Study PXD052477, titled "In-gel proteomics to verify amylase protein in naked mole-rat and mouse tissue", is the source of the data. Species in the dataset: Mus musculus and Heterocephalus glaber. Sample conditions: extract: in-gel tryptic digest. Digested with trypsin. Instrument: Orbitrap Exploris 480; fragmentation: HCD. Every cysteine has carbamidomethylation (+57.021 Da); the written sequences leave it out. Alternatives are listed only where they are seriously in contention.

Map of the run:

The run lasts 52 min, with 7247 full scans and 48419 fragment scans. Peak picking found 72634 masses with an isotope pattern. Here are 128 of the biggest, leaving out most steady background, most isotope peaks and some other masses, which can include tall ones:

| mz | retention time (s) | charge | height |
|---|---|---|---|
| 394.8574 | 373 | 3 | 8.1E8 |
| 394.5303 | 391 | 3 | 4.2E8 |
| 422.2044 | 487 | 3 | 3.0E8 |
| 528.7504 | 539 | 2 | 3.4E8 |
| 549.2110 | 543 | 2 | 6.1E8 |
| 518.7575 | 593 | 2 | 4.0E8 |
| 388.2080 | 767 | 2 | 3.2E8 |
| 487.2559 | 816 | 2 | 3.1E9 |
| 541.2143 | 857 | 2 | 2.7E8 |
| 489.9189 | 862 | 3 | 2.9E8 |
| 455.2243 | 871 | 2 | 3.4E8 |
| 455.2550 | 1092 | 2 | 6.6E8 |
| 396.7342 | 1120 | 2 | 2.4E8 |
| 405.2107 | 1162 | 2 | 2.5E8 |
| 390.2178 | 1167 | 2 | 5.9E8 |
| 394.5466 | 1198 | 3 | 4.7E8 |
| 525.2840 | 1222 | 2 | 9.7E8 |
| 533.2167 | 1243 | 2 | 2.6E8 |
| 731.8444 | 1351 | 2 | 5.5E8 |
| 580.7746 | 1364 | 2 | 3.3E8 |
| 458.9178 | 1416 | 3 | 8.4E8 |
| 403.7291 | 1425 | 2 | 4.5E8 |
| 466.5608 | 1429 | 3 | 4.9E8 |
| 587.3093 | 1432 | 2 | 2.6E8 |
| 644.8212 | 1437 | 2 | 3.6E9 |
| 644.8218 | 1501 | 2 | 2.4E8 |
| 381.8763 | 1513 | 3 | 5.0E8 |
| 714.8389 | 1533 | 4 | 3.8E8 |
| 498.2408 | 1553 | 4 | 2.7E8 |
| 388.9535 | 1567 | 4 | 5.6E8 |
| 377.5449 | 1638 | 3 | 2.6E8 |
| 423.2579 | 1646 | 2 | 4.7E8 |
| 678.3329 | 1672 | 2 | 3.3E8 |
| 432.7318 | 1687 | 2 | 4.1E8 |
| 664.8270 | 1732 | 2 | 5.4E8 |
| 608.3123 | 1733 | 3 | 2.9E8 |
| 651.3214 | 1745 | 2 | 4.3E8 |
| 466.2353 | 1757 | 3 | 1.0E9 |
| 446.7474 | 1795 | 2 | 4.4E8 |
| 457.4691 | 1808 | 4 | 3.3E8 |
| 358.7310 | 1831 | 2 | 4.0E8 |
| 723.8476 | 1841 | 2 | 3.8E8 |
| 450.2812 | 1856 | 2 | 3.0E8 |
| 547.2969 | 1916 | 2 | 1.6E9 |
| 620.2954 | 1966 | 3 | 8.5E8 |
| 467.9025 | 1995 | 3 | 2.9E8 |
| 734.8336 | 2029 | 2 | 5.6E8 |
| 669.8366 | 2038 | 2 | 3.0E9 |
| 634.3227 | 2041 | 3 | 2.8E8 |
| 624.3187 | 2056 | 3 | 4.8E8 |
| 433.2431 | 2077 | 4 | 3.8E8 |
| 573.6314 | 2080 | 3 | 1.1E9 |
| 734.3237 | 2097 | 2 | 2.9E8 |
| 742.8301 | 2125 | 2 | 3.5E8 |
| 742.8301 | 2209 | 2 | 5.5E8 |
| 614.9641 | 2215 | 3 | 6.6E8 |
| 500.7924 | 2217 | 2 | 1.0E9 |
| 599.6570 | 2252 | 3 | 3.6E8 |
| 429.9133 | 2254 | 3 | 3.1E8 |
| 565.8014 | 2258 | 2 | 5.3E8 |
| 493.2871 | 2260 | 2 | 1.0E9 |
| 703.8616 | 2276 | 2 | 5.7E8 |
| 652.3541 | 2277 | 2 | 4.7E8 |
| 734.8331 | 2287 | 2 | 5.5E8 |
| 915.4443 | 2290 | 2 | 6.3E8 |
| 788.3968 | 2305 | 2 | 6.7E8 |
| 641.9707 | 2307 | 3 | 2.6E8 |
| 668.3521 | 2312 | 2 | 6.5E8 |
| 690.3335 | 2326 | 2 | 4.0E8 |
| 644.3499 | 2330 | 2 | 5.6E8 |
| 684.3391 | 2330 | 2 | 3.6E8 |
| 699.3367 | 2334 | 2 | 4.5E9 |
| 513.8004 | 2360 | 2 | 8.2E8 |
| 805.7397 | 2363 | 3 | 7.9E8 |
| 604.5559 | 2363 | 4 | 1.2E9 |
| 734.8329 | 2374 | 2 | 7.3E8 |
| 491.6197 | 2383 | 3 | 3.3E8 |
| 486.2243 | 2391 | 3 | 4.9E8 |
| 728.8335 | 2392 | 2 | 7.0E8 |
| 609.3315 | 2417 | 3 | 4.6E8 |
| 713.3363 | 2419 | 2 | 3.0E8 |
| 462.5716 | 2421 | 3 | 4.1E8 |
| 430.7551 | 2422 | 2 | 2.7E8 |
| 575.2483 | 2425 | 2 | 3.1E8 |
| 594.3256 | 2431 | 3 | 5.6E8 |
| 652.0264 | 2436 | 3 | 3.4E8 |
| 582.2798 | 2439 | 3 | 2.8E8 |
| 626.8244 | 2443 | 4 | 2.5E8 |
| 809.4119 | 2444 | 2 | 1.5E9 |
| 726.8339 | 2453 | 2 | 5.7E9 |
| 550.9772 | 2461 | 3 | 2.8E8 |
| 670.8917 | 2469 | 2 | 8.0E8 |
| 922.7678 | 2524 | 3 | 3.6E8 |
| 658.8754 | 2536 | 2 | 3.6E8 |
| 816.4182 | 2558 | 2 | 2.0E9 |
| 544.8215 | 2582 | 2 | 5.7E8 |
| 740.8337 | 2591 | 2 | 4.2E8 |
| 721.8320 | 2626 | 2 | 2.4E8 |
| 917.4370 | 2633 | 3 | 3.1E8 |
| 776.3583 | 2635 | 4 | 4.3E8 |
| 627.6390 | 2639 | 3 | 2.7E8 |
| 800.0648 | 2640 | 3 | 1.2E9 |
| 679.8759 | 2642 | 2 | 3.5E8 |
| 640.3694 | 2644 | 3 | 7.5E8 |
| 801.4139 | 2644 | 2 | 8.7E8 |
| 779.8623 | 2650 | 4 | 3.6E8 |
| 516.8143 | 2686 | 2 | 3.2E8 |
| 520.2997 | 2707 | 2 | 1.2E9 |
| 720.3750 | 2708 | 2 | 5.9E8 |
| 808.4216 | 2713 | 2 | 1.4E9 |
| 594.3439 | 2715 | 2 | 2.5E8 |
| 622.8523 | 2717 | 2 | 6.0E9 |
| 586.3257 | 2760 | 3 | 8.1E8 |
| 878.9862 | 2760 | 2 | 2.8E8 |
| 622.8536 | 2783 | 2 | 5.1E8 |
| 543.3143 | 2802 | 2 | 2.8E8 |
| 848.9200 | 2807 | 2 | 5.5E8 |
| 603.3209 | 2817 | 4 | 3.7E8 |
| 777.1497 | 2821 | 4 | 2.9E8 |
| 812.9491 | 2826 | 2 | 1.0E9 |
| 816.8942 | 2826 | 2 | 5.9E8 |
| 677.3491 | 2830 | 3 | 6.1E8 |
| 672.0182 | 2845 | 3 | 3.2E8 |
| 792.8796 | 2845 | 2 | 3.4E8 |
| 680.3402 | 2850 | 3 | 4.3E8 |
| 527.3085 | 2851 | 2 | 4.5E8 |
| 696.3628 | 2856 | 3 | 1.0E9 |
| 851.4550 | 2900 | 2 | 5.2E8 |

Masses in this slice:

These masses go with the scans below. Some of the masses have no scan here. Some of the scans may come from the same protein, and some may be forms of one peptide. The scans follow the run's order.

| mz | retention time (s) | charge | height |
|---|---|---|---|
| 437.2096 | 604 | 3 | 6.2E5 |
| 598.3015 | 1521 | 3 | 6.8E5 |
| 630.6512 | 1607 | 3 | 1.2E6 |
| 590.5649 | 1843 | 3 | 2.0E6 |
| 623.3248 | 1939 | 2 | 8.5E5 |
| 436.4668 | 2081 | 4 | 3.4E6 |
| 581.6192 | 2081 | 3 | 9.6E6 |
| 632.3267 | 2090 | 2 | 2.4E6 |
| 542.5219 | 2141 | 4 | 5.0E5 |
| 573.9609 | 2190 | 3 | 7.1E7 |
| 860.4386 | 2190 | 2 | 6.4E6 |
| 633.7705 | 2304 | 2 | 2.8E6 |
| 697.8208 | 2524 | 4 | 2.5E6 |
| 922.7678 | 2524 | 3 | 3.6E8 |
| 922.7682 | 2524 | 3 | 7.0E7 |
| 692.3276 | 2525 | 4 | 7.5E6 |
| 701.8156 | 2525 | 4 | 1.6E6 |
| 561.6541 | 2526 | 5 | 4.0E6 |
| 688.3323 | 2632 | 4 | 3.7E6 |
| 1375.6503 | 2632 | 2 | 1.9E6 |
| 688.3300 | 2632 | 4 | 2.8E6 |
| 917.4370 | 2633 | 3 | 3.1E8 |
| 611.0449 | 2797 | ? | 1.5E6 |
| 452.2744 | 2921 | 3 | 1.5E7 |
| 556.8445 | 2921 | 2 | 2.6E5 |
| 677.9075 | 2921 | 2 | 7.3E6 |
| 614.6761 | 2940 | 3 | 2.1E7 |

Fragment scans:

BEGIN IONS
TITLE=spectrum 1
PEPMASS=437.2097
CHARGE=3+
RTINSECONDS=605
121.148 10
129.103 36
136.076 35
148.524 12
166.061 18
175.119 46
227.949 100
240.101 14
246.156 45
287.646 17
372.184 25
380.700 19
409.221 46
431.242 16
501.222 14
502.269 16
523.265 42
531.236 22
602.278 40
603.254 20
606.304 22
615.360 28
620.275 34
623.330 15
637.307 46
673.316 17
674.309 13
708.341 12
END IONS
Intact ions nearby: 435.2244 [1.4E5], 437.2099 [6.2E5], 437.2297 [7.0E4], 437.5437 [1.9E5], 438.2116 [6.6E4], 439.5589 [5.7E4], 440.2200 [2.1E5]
Putative IDs:
1. TGKEDAANNYAR [high]
From: Tubulin alpha-1A chain (Tuba1a, P68369, Mus musculus) (or a close relative)
Interpreted peaks: immonium Y (136.076); y1 (175.119); y2 (246.156); y3 (409.221); y4 (523.265); b5 (531.236); b6 (602.278); y5-17 (620.275); y5 (637.307); b7 (673.316); y6 (708.341)

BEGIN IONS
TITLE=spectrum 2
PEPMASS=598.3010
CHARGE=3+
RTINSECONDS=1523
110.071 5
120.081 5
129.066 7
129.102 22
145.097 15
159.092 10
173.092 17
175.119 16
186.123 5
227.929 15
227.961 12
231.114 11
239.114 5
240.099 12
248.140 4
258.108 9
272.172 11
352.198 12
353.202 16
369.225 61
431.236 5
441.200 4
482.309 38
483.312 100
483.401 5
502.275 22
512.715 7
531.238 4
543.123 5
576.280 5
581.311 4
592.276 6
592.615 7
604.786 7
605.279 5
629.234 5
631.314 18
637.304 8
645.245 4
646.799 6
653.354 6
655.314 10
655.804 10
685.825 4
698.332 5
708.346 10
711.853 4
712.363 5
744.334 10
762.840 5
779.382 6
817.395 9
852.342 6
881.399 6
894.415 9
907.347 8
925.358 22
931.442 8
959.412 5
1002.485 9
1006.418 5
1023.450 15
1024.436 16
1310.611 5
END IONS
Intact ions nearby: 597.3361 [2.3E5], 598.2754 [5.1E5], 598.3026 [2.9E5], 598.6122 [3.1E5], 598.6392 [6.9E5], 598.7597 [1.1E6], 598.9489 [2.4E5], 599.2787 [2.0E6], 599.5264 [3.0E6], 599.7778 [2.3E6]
Against scan 1, this peptide measures about 483.27 Da heavier. Shared peaks include that scan's y1, y5 and y6.
Putative IDs:
1. EQLITGKEDAANNYAR [high]
From: Tubulin alpha-1A chain (Tuba1a, P68369, Mus musculus) (or a close relative)
Interpreted peaks: y1 (175.119); b2-18 (240.099); b2 (258.108); y10^2 (576.280); p-17^3 (592.615); y11^2 (604.786); y5 (637.304); y12-17^2 (646.799); y12^2 (655.314); y6 (708.346); y13^2 (711.853); y7 (779.382); y8 (894.415); y9-17 (1006.418); y9 (1023.450)

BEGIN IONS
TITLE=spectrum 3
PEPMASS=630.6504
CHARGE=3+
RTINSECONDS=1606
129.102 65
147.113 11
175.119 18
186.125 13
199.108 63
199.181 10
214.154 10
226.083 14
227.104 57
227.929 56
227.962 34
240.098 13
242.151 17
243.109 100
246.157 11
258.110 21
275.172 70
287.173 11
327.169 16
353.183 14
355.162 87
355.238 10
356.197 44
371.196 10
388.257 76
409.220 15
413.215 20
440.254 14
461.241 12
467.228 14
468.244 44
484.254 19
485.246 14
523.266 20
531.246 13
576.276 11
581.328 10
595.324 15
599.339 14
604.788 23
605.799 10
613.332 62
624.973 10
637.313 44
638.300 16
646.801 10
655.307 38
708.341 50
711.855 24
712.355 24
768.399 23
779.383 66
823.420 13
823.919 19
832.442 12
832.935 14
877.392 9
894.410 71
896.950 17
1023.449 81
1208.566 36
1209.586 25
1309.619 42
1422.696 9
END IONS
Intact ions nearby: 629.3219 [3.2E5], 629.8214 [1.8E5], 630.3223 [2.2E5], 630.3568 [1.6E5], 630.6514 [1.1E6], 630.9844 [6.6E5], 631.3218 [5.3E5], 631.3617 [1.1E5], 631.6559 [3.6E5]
Compared with scan 2, the neutral mass is about 97.05 Da heavier. Shared peaks include scan 2's y6, y7, y8, y9, y10^2, y11^2, y12^2 and y13^2. Shifted by that mass: scan 2's b2 to 355.162 (b3 here).
Putative IDs:
1. PEQLITGKEDAANNYAR [high]
From: Tubulin alpha-1A chain (Tuba1a, P68369, Mus musculus) (or a close relative)
Interpreted peaks: y1 (175.119); GK internal (186.125); a2 (199.108); QL-28 internal (214.154); b2 (227.104); EQ-18 internal (240.098); QL internal (242.151); y2 (246.157); EQ internal (258.110); TGK internal (287.173); a3 (327.169); EQL-18 internal (353.183); b3 (355.162); QLI internal (355.238); EQL internal (371.196); y3 (409.220); a4 (440.254); b4 (468.244); y4 (523.266); y10^2 (576.276); b5 (581.328); y11^2 (604.788); p-17^3 (624.973); y5 (637.313); y12-17^2 (646.801); y12^2 (655.307); y6 (708.341); y13^2 (711.855); y13^2+i (712.355); y14^2 (768.399); y7 (779.383); y15-18^2 (823.420); y15-17^2 (823.919); y8-17 (877.392); y8 (894.410); y16^2 (896.950); y9 (1023.449); y11 (1208.566); y12 (1309.619); y13 (1422.696)

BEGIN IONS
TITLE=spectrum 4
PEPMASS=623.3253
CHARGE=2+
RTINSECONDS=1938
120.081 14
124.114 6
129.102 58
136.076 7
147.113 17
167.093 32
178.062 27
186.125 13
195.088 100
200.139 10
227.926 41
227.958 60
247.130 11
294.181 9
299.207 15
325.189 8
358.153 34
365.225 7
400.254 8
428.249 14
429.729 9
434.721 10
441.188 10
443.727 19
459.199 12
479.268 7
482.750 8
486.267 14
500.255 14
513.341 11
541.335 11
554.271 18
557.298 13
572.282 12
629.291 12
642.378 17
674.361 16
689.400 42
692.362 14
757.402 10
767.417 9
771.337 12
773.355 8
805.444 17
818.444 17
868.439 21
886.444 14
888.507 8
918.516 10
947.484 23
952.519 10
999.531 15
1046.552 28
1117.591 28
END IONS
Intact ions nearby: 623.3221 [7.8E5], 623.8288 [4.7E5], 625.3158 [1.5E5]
Putative IDs:
1. GHYTIGKEIID [fairly high]
From: Tubulin alpha-1A chain (Tuba1a, P68369, Mus musculus) (or a close relative)
Interpreted peaks: immonium Y (136.076); a2 (167.093); b2 (195.088); y2 (247.130); IGK internal (299.207); b3 (358.153); TIGK internal (400.254); IGKE internal (428.249); b8-18^2 (434.721); b4-18 (441.188); b8^2 (443.727); b4 (459.199); b5-18 (554.271); b5 (572.282); b7 (757.402); b8-18 (868.439); b8 (886.444); y8 (888.507); b9 (999.531)

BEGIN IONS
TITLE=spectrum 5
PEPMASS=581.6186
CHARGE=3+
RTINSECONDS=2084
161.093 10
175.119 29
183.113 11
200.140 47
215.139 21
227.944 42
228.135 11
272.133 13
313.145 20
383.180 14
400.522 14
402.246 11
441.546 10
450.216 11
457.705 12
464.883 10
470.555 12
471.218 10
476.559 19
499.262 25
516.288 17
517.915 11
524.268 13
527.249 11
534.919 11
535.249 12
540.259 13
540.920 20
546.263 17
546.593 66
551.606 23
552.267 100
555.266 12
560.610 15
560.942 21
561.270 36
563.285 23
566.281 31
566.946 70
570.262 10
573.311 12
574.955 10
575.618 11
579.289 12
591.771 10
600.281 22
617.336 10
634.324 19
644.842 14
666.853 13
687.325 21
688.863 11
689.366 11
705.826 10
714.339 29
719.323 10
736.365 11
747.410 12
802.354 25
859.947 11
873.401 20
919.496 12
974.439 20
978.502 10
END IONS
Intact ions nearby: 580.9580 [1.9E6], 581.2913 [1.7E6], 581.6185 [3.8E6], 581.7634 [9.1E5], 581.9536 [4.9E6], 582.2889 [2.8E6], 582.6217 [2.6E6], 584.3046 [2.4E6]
Putative IDs:
1. NLDIERPTYTNLNR with an aluminium ion in place of three protons (+23.958 Da); the site is not settled [fairly high]
From: Tubulin alpha-1A chain (Tuba1a, P68369, Mus musculus) (or a close relative)
Interpreted peaks: y1 (175.119); a2 (200.140); b2 (228.135); y2-17 (272.133); b6^2 (383.180); y3 (402.246); y4-17 (499.262); y4 (516.288); p-18^3 (575.618); y5 (617.336); y11^2 (688.863); y11^2+i (689.366); y8 (978.502)

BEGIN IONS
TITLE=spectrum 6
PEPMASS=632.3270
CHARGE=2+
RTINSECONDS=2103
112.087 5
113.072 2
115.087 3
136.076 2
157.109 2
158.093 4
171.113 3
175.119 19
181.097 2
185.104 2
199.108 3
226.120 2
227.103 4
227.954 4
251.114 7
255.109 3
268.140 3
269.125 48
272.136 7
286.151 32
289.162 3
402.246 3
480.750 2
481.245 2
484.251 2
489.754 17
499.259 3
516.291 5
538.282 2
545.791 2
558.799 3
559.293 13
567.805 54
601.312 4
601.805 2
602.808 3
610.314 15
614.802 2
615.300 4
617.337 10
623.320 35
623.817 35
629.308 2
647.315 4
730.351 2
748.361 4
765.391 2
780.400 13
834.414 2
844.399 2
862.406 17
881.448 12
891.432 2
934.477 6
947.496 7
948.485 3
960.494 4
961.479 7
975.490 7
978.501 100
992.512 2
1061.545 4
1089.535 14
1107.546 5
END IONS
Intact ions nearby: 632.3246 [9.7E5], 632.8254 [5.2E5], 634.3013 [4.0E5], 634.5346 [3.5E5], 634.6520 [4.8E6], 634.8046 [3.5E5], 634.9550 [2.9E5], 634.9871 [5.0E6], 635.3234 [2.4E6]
Relative to scan 5, the neutral mass is about 479.19 Da lighter. The peaks in common include that scan's y1, y3, y4, y5 and y8.
Putative IDs:
1. ERPTYTNLNR [high]
From: Tubulin alpha-1A chain (Tuba1a, P68369, Mus musculus) (or a close relative)
Interpreted peaks: immonium R-17 (112.087); immonium Y (136.076); y1-18 (157.109); y1-17 (158.093); PT-28 internal (171.113); y1 (175.119); PT-18 internal (181.097); PT internal (199.108); b2-18 (268.140); b2-17 (269.125); y2-17 (272.136); b2 (286.151); y2 (289.162); y3 (402.246); y8-18^2 (480.750); y8-17^2 (481.245); b4 (484.251); y8^2 (489.754); y4-17 (499.259); y4 (516.291); y9-18^2 (558.799); y9-17^2 (559.293); y9^2 (567.805); y5 (617.337); p-18^2 (623.320); p-17^2 (623.817); b5-18 (629.308); b5 (647.315); b6-18 (730.351); b6 (748.361); y6 (780.400); a7 (834.414); b7-18 (844.399); b7 (862.406); y7 (881.448); a8 (947.496); y8-18 (960.494); y8-17 (961.479); b8 (975.490); y8 (978.501); a9 (1061.545); b9 (1089.535)

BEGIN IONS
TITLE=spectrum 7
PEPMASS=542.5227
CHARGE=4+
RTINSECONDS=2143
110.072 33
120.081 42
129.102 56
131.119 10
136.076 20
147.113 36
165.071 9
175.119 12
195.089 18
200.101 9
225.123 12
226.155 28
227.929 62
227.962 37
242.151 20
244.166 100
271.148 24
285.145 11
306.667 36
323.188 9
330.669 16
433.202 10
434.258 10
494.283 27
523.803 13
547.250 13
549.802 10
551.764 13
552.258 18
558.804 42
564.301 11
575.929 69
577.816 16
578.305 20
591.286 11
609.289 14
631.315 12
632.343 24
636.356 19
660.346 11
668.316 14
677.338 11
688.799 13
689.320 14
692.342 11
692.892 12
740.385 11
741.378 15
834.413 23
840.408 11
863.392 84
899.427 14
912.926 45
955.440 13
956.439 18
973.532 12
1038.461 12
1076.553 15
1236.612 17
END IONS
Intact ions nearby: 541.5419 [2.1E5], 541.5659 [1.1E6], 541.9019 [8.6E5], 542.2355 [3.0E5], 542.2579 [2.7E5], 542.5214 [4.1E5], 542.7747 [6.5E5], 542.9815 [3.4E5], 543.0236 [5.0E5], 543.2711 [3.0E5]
Putative IDs:
1. HGKYMACCLLYRGDVVPK [fairly high]
From: Tubulin alpha-1A chain (Tuba1a, P68369, Mus musculus) (or a close relative)
Interpreted peaks: immonium H (110.072); y1-18 (129.102); immonium Y (136.076); y1 (147.113); b2 (195.089); y2-18 (226.155); y2 (244.166); b3 (323.188); y9^2 (523.803); b14^3 (575.929); y17^3 (677.338); y12^2 (740.385); b14^2 (863.392); b15^2 (912.926)

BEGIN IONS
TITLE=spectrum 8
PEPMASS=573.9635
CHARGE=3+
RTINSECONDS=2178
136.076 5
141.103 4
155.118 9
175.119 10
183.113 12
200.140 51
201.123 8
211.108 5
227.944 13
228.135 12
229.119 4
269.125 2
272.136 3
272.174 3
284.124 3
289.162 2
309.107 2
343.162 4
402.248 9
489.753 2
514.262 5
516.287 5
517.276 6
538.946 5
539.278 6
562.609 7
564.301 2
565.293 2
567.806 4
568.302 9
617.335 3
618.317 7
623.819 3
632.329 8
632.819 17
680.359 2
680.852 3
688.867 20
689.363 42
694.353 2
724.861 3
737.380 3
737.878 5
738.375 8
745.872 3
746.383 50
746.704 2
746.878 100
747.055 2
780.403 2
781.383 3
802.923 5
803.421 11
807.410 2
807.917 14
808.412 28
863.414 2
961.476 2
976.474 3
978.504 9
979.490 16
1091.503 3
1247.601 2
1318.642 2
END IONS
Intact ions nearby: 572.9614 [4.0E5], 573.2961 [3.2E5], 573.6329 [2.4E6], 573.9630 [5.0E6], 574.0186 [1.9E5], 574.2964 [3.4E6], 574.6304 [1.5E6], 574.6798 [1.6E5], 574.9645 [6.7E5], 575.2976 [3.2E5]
Against scan 5, the neutral mass is about 22.97 Da lighter. Recurring here: scan 5's b2, y1 and y3.
Putative IDs:
1. NLDIERPTYTN[Deamidated]LNR [fairly high]
From: Tubulin alpha-1A chain (Tuba1a, P68369, Mus musculus) (or a close relative)
Interpreted peaks: immonium Y (136.076); y1 (175.119); a2 (200.140); LD-28 internal (201.123); b2-17 (211.108); b2 (228.135); LD internal (229.119); y2-17 (272.136); y2 (289.162); b3 (343.162); y3 (402.248); DIER internal (514.262); y4 (517.276); y9^2 (568.302); y5 (618.317); y10-18^2 (623.819); y10^2 (632.819); y11-18^2 (680.359); y11-17^2 (680.852); y11^2 (689.363); y12-18^2 (737.878); y12-18^2+i (738.375); y12^2 (746.878); y6 (781.383); y13^2 (803.421); y8-18 (961.476); y8 (979.490); y10-17 (1247.601); b11 (1318.642)

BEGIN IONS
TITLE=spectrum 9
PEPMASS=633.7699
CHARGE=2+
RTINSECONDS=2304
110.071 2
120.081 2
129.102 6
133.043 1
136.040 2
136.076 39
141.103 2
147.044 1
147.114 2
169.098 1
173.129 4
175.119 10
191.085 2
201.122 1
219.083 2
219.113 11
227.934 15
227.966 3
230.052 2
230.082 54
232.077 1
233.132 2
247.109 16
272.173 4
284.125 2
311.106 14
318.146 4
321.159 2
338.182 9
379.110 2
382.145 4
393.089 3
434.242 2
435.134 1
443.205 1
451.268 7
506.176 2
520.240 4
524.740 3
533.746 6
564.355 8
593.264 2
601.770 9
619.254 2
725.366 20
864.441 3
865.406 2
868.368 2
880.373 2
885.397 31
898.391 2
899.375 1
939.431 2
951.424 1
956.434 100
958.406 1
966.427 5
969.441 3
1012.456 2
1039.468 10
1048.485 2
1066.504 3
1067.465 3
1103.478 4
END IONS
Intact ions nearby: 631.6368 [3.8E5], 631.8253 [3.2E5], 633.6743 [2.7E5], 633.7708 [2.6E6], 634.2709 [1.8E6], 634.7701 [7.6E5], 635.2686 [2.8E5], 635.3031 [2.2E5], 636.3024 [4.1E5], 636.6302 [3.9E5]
Putative IDs: none found

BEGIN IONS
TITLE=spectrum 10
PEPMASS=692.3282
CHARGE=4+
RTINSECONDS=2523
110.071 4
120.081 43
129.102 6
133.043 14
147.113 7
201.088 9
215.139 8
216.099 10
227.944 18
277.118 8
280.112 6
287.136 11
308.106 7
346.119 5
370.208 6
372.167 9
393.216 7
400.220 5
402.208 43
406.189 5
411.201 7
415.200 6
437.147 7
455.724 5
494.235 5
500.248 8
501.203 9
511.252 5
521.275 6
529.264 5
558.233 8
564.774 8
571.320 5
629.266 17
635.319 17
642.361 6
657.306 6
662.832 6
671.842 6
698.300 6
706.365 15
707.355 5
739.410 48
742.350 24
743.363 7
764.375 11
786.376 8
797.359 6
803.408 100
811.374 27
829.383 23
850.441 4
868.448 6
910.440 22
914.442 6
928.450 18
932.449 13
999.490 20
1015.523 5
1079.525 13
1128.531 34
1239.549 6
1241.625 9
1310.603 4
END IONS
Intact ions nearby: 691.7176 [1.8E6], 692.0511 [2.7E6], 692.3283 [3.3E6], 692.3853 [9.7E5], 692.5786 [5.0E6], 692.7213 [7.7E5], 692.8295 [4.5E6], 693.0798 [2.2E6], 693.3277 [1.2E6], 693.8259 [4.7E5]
Putative IDs:
1. AYHEQLSVAEITNACFEPANQM[Oxidation]VK [high]
From: Tubulin alpha-1A chain (Tuba1a, P68369, Mus musculus) (or a close relative)
Interpreted peaks: immonium H (110.071); immonium F (120.081); y1-18 (129.102); immonium C(cam) (133.043); y1 (147.113); AE internal (201.088); IT internal (215.139); TN internal (216.099); FE internal (277.118); CF-28 internal (280.112); TNA internal (287.136); CF internal (308.106); NAC internal (346.119); y7-64^2 (370.208); b3 (372.167); y3 (393.216); ITNA internal (400.220); y7^2 (402.208); b7-18^2 (406.189); PANQ internal (411.201); b7^2 (415.200); CFE internal (437.147); b8-18^2 (455.724); b9^2 (500.248); b4 (501.203); y4 (521.275); YHEQ internal (558.233); b10^2 (564.774); y5-64 (571.320); b5 (629.266); y5 (635.319); y6-64 (642.361); PANQM[Oxidation]V internal (657.306); b12-18^2 (662.832); b12^2 (671.842); y7-64 (739.410); b6 (742.350); b14^2 (764.375); y7-17 (786.376); y7 (803.408); b7-18 (811.374); b7 (829.383); y8-64 (868.448); b8-18 (910.440); y8-18 (914.442); b8 (928.450); y8 (932.449); b9 (999.490); y9-64 (1015.523); y9 (1079.525); b10 (1128.531); y10 (1239.549); b11 (1241.625)

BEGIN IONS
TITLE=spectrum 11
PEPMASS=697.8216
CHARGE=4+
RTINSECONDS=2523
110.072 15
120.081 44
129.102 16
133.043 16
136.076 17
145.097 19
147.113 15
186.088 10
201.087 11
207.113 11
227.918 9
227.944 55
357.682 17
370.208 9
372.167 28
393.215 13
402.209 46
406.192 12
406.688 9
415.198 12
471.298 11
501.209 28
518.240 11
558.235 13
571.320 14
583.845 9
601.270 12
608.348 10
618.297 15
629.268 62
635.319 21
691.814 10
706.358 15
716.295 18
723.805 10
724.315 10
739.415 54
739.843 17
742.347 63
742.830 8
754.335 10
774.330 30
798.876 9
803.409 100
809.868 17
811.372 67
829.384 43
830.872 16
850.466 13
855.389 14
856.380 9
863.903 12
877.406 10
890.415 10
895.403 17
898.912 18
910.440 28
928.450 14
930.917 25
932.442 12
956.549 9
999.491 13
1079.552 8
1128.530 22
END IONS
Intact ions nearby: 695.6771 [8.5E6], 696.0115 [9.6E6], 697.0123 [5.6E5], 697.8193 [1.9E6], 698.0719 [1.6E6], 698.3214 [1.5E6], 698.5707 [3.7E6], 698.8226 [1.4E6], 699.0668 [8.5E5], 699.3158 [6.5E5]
Putative IDs: unidentified

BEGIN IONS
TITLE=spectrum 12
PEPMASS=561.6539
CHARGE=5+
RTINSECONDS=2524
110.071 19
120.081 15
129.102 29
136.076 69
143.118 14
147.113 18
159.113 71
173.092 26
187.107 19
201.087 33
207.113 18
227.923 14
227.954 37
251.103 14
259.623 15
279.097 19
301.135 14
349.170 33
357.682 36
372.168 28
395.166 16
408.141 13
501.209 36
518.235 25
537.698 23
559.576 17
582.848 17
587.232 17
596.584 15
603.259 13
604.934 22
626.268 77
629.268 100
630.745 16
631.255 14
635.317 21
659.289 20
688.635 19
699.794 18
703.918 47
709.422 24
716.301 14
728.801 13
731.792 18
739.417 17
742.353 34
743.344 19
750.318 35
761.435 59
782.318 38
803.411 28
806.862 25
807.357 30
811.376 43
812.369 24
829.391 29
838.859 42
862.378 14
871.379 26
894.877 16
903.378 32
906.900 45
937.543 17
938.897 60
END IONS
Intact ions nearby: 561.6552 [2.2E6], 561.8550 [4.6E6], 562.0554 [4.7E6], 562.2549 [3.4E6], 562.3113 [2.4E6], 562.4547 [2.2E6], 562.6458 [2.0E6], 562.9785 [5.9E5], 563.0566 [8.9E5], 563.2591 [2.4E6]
Compared with scan 10, this peptide measures about 37.95 Da heavier. Recurring here: that scan's b3, b4, b5, b6, b7, y1, y5 and y7.
Putative IDs:
1. AYHEQLSVAEITNACFEPANQM[Oxidation]VK with a calcium ion in place of two protons (+37.947 Da) (unlocalised) [fairly high]
From: Tubulin alpha-1A chain (Tuba1a, P68369, Mus musculus) (or a close relative)
Interpreted peaks: immonium H (110.071); immonium F (120.081); y1-18 (129.102); immonium Y (136.076); y1 (147.113); a2 (207.113); b3 (372.168); HEQ internal (395.166); b4 (501.209); b5 (629.268); y10-17^2 (630.745); y5 (635.317); y12-64^2 (699.794); y12^2 (731.792); b6 (742.353); y13-64^2 (750.318); y13^2 (782.318); y7 (803.411); y14-64^2 (806.862); y14-64^2+i (807.357); b7-18 (811.376); b7 (829.391); y14^2 (838.859); y15-64^2 (871.379); y15^2 (903.378); y16-64^2 (906.900); y16^2 (938.897)

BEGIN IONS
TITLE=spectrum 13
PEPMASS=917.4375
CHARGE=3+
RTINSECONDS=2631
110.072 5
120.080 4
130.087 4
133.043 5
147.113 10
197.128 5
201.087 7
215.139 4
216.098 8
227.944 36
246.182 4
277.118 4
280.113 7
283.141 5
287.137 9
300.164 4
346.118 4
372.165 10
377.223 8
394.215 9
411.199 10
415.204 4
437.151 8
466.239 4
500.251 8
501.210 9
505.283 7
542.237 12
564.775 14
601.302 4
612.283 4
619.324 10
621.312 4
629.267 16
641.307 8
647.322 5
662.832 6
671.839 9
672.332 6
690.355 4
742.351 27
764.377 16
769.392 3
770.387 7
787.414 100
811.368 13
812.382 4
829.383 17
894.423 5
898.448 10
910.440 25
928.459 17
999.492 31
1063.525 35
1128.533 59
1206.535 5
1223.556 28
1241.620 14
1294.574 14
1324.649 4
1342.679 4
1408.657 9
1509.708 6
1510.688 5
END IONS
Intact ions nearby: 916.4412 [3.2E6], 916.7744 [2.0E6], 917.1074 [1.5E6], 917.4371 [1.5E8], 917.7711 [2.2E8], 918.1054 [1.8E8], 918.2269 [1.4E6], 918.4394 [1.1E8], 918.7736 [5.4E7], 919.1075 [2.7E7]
Relative to scan 10, the neutral mass is about 15.99 Da lighter. Recurring here: scan 10's b9, b9^2, b10, b10^2, b11, b12^2, b14^2 and y1. Shifted by that mass, divided by the ion's charge: that scan's y3 to 377.223, y4 to 505.283, y5 to 619.324, y7 to 787.414, y7^2 to 394.215.
Putative IDs:
1. AYHEQLSVAEITNACFEPANQMVK [high]
From: Tubulin alpha-1A chain (Tuba1a, P68369, Mus musculus) (or a close relative)
Interpreted peaks: immonium H (110.072); immonium F (120.080); y1-17 (130.087); immonium C(cam) (133.043); y1 (147.113); IT-18 internal (197.128); AE internal (201.087); IT internal (215.139); TN internal (216.098); y2 (246.182); FE internal (277.118); PAN internal (283.141); TNA internal (287.137); NAC internal (346.118); b3 (372.165); y3 (377.223); y7^2 (394.215); PANQ internal (411.199); b7^2 (415.204); CFE internal (437.151); b9^2 (500.251); b4 (501.210); y4 (505.283); PANQM internal (542.237); b10^2 (564.775); y10^2 (612.283); y5 (619.324); b11^2 (621.312); b5 (629.267); PANQMV internal (641.307); b12-18^2 (662.832); b12^2 (671.839); y6 (690.355); b6 (742.351); b14^2 (764.377); y7-17 (770.387); y7 (787.414); b7-18 (811.368); b7 (829.383); y8-18 (898.448); b8-18 (910.440); b8 (928.459); b9 (999.492); y9 (1063.525); b10 (1128.533); y10-17 (1206.535); y10 (1223.556); b11 (1241.620); y11 (1294.574); b12-18 (1324.649); b12 (1342.679); y12 (1408.657); y13 (1509.708)

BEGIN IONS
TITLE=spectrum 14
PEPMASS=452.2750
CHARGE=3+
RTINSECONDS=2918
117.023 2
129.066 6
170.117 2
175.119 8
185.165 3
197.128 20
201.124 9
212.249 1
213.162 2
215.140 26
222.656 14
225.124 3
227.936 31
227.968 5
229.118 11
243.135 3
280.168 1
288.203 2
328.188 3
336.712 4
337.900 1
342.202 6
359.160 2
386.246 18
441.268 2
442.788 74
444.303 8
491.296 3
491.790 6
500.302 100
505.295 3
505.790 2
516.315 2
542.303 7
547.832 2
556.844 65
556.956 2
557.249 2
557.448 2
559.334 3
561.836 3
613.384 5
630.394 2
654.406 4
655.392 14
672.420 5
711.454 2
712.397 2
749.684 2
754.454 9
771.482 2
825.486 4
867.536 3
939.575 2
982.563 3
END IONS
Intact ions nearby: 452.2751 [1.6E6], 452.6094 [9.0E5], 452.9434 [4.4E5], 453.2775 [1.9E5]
Putative IDs:
1. EIIDLVLDRIR [high]
From: Tubulin alpha-1A chain (Tuba1a, P68369, Mus musculus) (or a close relative)
Interpreted peaks: y1 (175.119); LV-28 internal (185.165); ID-28 internal (201.124); LV internal (213.162); a2 (215.140); y3^2 (222.656); b2-18 (225.124); ID internal (229.118); b2 (243.135); y4^2 (280.168); y2 (288.203); DLV internal (328.188); y5^2 (336.712); IID internal (342.202); y6^2 (386.246); IDLV internal (441.268); y7^2 (442.788); y3 (444.303); y8-18^2 (491.296); y8-17^2 (491.790); y8^2 (500.302); y4-17 (542.303); y9^2 (556.844); y4 (559.334); y10^2 (613.384); y5-18 (654.406); y5-17 (655.392); y5 (672.420); y6-17 (754.454); y6 (771.482); y7-17 (867.536); y8-17 (982.563)

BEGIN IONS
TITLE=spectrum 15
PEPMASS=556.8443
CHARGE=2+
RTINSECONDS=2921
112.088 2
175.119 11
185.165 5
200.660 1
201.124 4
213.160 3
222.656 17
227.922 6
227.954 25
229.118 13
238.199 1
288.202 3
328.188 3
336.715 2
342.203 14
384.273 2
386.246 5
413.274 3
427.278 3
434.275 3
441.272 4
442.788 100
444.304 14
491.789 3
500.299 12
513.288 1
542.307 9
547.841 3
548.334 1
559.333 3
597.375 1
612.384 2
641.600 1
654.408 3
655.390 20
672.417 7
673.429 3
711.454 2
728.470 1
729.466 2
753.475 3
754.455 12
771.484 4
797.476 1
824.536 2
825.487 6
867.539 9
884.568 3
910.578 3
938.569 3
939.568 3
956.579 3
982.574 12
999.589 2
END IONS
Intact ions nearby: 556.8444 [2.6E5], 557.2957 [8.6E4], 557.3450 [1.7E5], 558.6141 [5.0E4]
Compared with scan 14, the neutral mass is about 242.13 Da lighter. The two peak together, so the shorter may have broken off the longer in the ion source. The peaks in common include scan 14's y3, y4, y5, y5^2, y6, y6^2, y7^2 and y8^2.
Putative IDs:
1. IDLVLDRIR [high]
From: Tubulin alpha-1A chain (Tuba1a, P68369, Mus musculus) (or a close relative)
Interpreted peaks: immonium R-17 (112.088); y1 (175.119); LV-28 internal (185.165); a2 (201.124); LV internal (213.160); b2 (229.118); y2 (288.202); DLV internal (328.188); y5^2 (336.715); b3 (342.203); y6^2 (386.246); a4 (413.274); y3-17 (427.278); y7-17^2 (434.275); b4 (441.272); y7^2 (442.788); y3 (444.304); y8-17^2 (491.789); y8^2 (500.299); y4-17 (542.307); p-18^2 (547.841); p-17^2 (548.334); y4 (559.333); y5-18 (654.408); y5-17 (655.390); y5 (672.417); y6-18 (753.475); y6-17 (754.455); y6 (771.484); b7 (825.487); y7-17 (867.539); y7 (884.568); a8 (910.578); b8 (938.569); y8-17 (982.574); y8 (999.589)

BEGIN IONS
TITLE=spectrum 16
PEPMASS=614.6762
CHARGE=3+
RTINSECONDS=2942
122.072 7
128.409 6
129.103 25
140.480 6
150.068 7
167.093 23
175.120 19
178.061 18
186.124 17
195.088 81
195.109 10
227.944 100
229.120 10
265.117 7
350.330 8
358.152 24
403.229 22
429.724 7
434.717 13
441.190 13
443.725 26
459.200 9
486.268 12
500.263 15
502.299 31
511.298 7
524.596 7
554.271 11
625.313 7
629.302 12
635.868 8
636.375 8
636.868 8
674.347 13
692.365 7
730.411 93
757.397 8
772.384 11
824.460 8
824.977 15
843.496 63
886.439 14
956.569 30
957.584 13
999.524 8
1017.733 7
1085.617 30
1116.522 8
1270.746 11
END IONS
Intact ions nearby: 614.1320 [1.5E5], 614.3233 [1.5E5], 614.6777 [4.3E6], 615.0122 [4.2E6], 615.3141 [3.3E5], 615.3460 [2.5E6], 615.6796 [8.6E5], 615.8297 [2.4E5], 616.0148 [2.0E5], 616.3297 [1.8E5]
Against scan 4, this peptide measures about 596.37 Da heavier. The peaks in common include scan 4's b2, b3, b4, b7, b8, b8^2 and b9. Shifted by that mass: scan 4's y2 to 843.496 (y7 here).
Putative IDs:
1. GHYTIGKEIIDLVLDR [high]
From: Tubulin alpha-1A chain (Tuba1a, P68369, Mus musculus) (or a close relative)
Interpreted peaks: a2 (167.093); y1 (175.120); GK internal (186.124); b2 (195.088); ID internal (229.120); YT internal (265.117); b3 (358.152); y3 (403.229); b8-18^2 (434.717); b4-18 (441.190); b8^2 (443.725); b4 (459.200); b9^2 (500.263); y4 (502.299); b5-18 (554.271); b6 (629.302); y11^2 (635.868); y11^2+i (636.375); y6 (730.411); b7 (757.397); y14^2 (824.460); y7 (843.496); b8 (886.439); y8 (956.569); b9 (999.524); y9 (1085.617); y11 (1270.746)

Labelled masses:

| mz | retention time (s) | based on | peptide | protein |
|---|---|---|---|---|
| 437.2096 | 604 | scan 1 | TGKEDAANNYAR | Tuba1a (or a close relative) |
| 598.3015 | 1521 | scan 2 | EQLITGKEDAANNYAR | Tuba1a (or a close relative) |
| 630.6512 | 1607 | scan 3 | PEQLITGKEDAANNYAR | Tuba1a (or a close relative) |
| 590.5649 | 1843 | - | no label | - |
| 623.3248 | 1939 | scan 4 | GHYTIGKEIID | Tuba1a (or a close relative) |
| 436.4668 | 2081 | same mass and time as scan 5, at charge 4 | NLDIERPTYTNLNR and an aluminium ion in place of three protons (+23.958 Da), position not fixed by the fragments | Tuba1a (or a close relative) |
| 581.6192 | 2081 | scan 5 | NLDIERPTYTNLNR with an aluminium ion in place of three protons (+23.958 Da); the site is not settled | Tuba1a (or a close relative) |
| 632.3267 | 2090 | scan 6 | ERPTYTNLNR | Tuba1a (or a close relative) |
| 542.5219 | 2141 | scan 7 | HGKYMACCLLYRGDVVPK | Tuba1a (or a close relative) |
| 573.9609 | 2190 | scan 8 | NLDIERPTYTN[Deamidated]LNR | Tuba1a (or a close relative) |
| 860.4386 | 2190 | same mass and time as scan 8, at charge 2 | NLDIERPTYTN[Deamidated]LNR | Tuba1a (or a close relative) |
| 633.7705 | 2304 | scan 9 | no label | - |
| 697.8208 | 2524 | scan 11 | no label | - |
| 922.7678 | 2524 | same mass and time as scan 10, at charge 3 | AYHEQLSVAEITNACFEPANQM[Oxidation]VK | Tuba1a (or a close relative) |
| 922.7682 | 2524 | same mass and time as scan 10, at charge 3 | AYHEQLSVAEITNACFEPANQM[Oxidation]VK | Tuba1a (or a close relative) |
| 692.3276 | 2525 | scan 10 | AYHEQLSVAEITNACFEPANQM[Oxidation]VK | Tuba1a (or a close relative) |
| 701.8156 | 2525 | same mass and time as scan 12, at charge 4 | AYHEQLSVAEITNACFEPANQM[Oxidation]VK, carrying a calcium ion in place of two protons (+37.947 Da) at an undetermined site | Tuba1a (or a close relative) |
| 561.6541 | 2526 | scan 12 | AYHEQLSVAEITNACFEPANQM[Oxidation]VK + a calcium ion in place of two protons (+37.947 Da) (site open) | Tuba1a (or a close relative) |
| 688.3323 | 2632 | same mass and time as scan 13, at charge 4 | AYHEQLSVAEITNACFEPANQMVK | Tuba1a (or a close relative) |
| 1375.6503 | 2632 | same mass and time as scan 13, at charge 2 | AYHEQLSVAEITNACFEPANQMVK | Tuba1a (or a close relative) |
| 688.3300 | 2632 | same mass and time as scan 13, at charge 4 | AYHEQLSVAEITNACFEPANQMVK | Tuba1a (or a close relative) |
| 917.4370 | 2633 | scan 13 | AYHEQLSVAEITNACFEPANQMVK | Tuba1a (or a close relative) |
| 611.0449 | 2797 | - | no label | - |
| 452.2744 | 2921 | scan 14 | EIIDLVLDRIR | Tuba1a (or a close relative) |
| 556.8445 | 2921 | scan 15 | IDLVLDRIR | Tuba1a (or a close relative) |
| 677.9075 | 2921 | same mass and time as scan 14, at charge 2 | EIIDLVLDRIR | Tuba1a (or a close relative) |
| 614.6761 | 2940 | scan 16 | GHYTIGKEIIDLVLDR | Tuba1a (or a close relative) |

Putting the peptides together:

- Scans 1, 2, 3, 4, 5, 6, 7, 8, 10, 12, 13, 14, 15 and 16: 11 peptides of Tubulin alpha-1A chain (Tuba1a, P68369, Mus musculus). These scans cover residues 89-123, 216-229, 281-304 and 309-326 of its 451 residues. Each could also come from a close relative.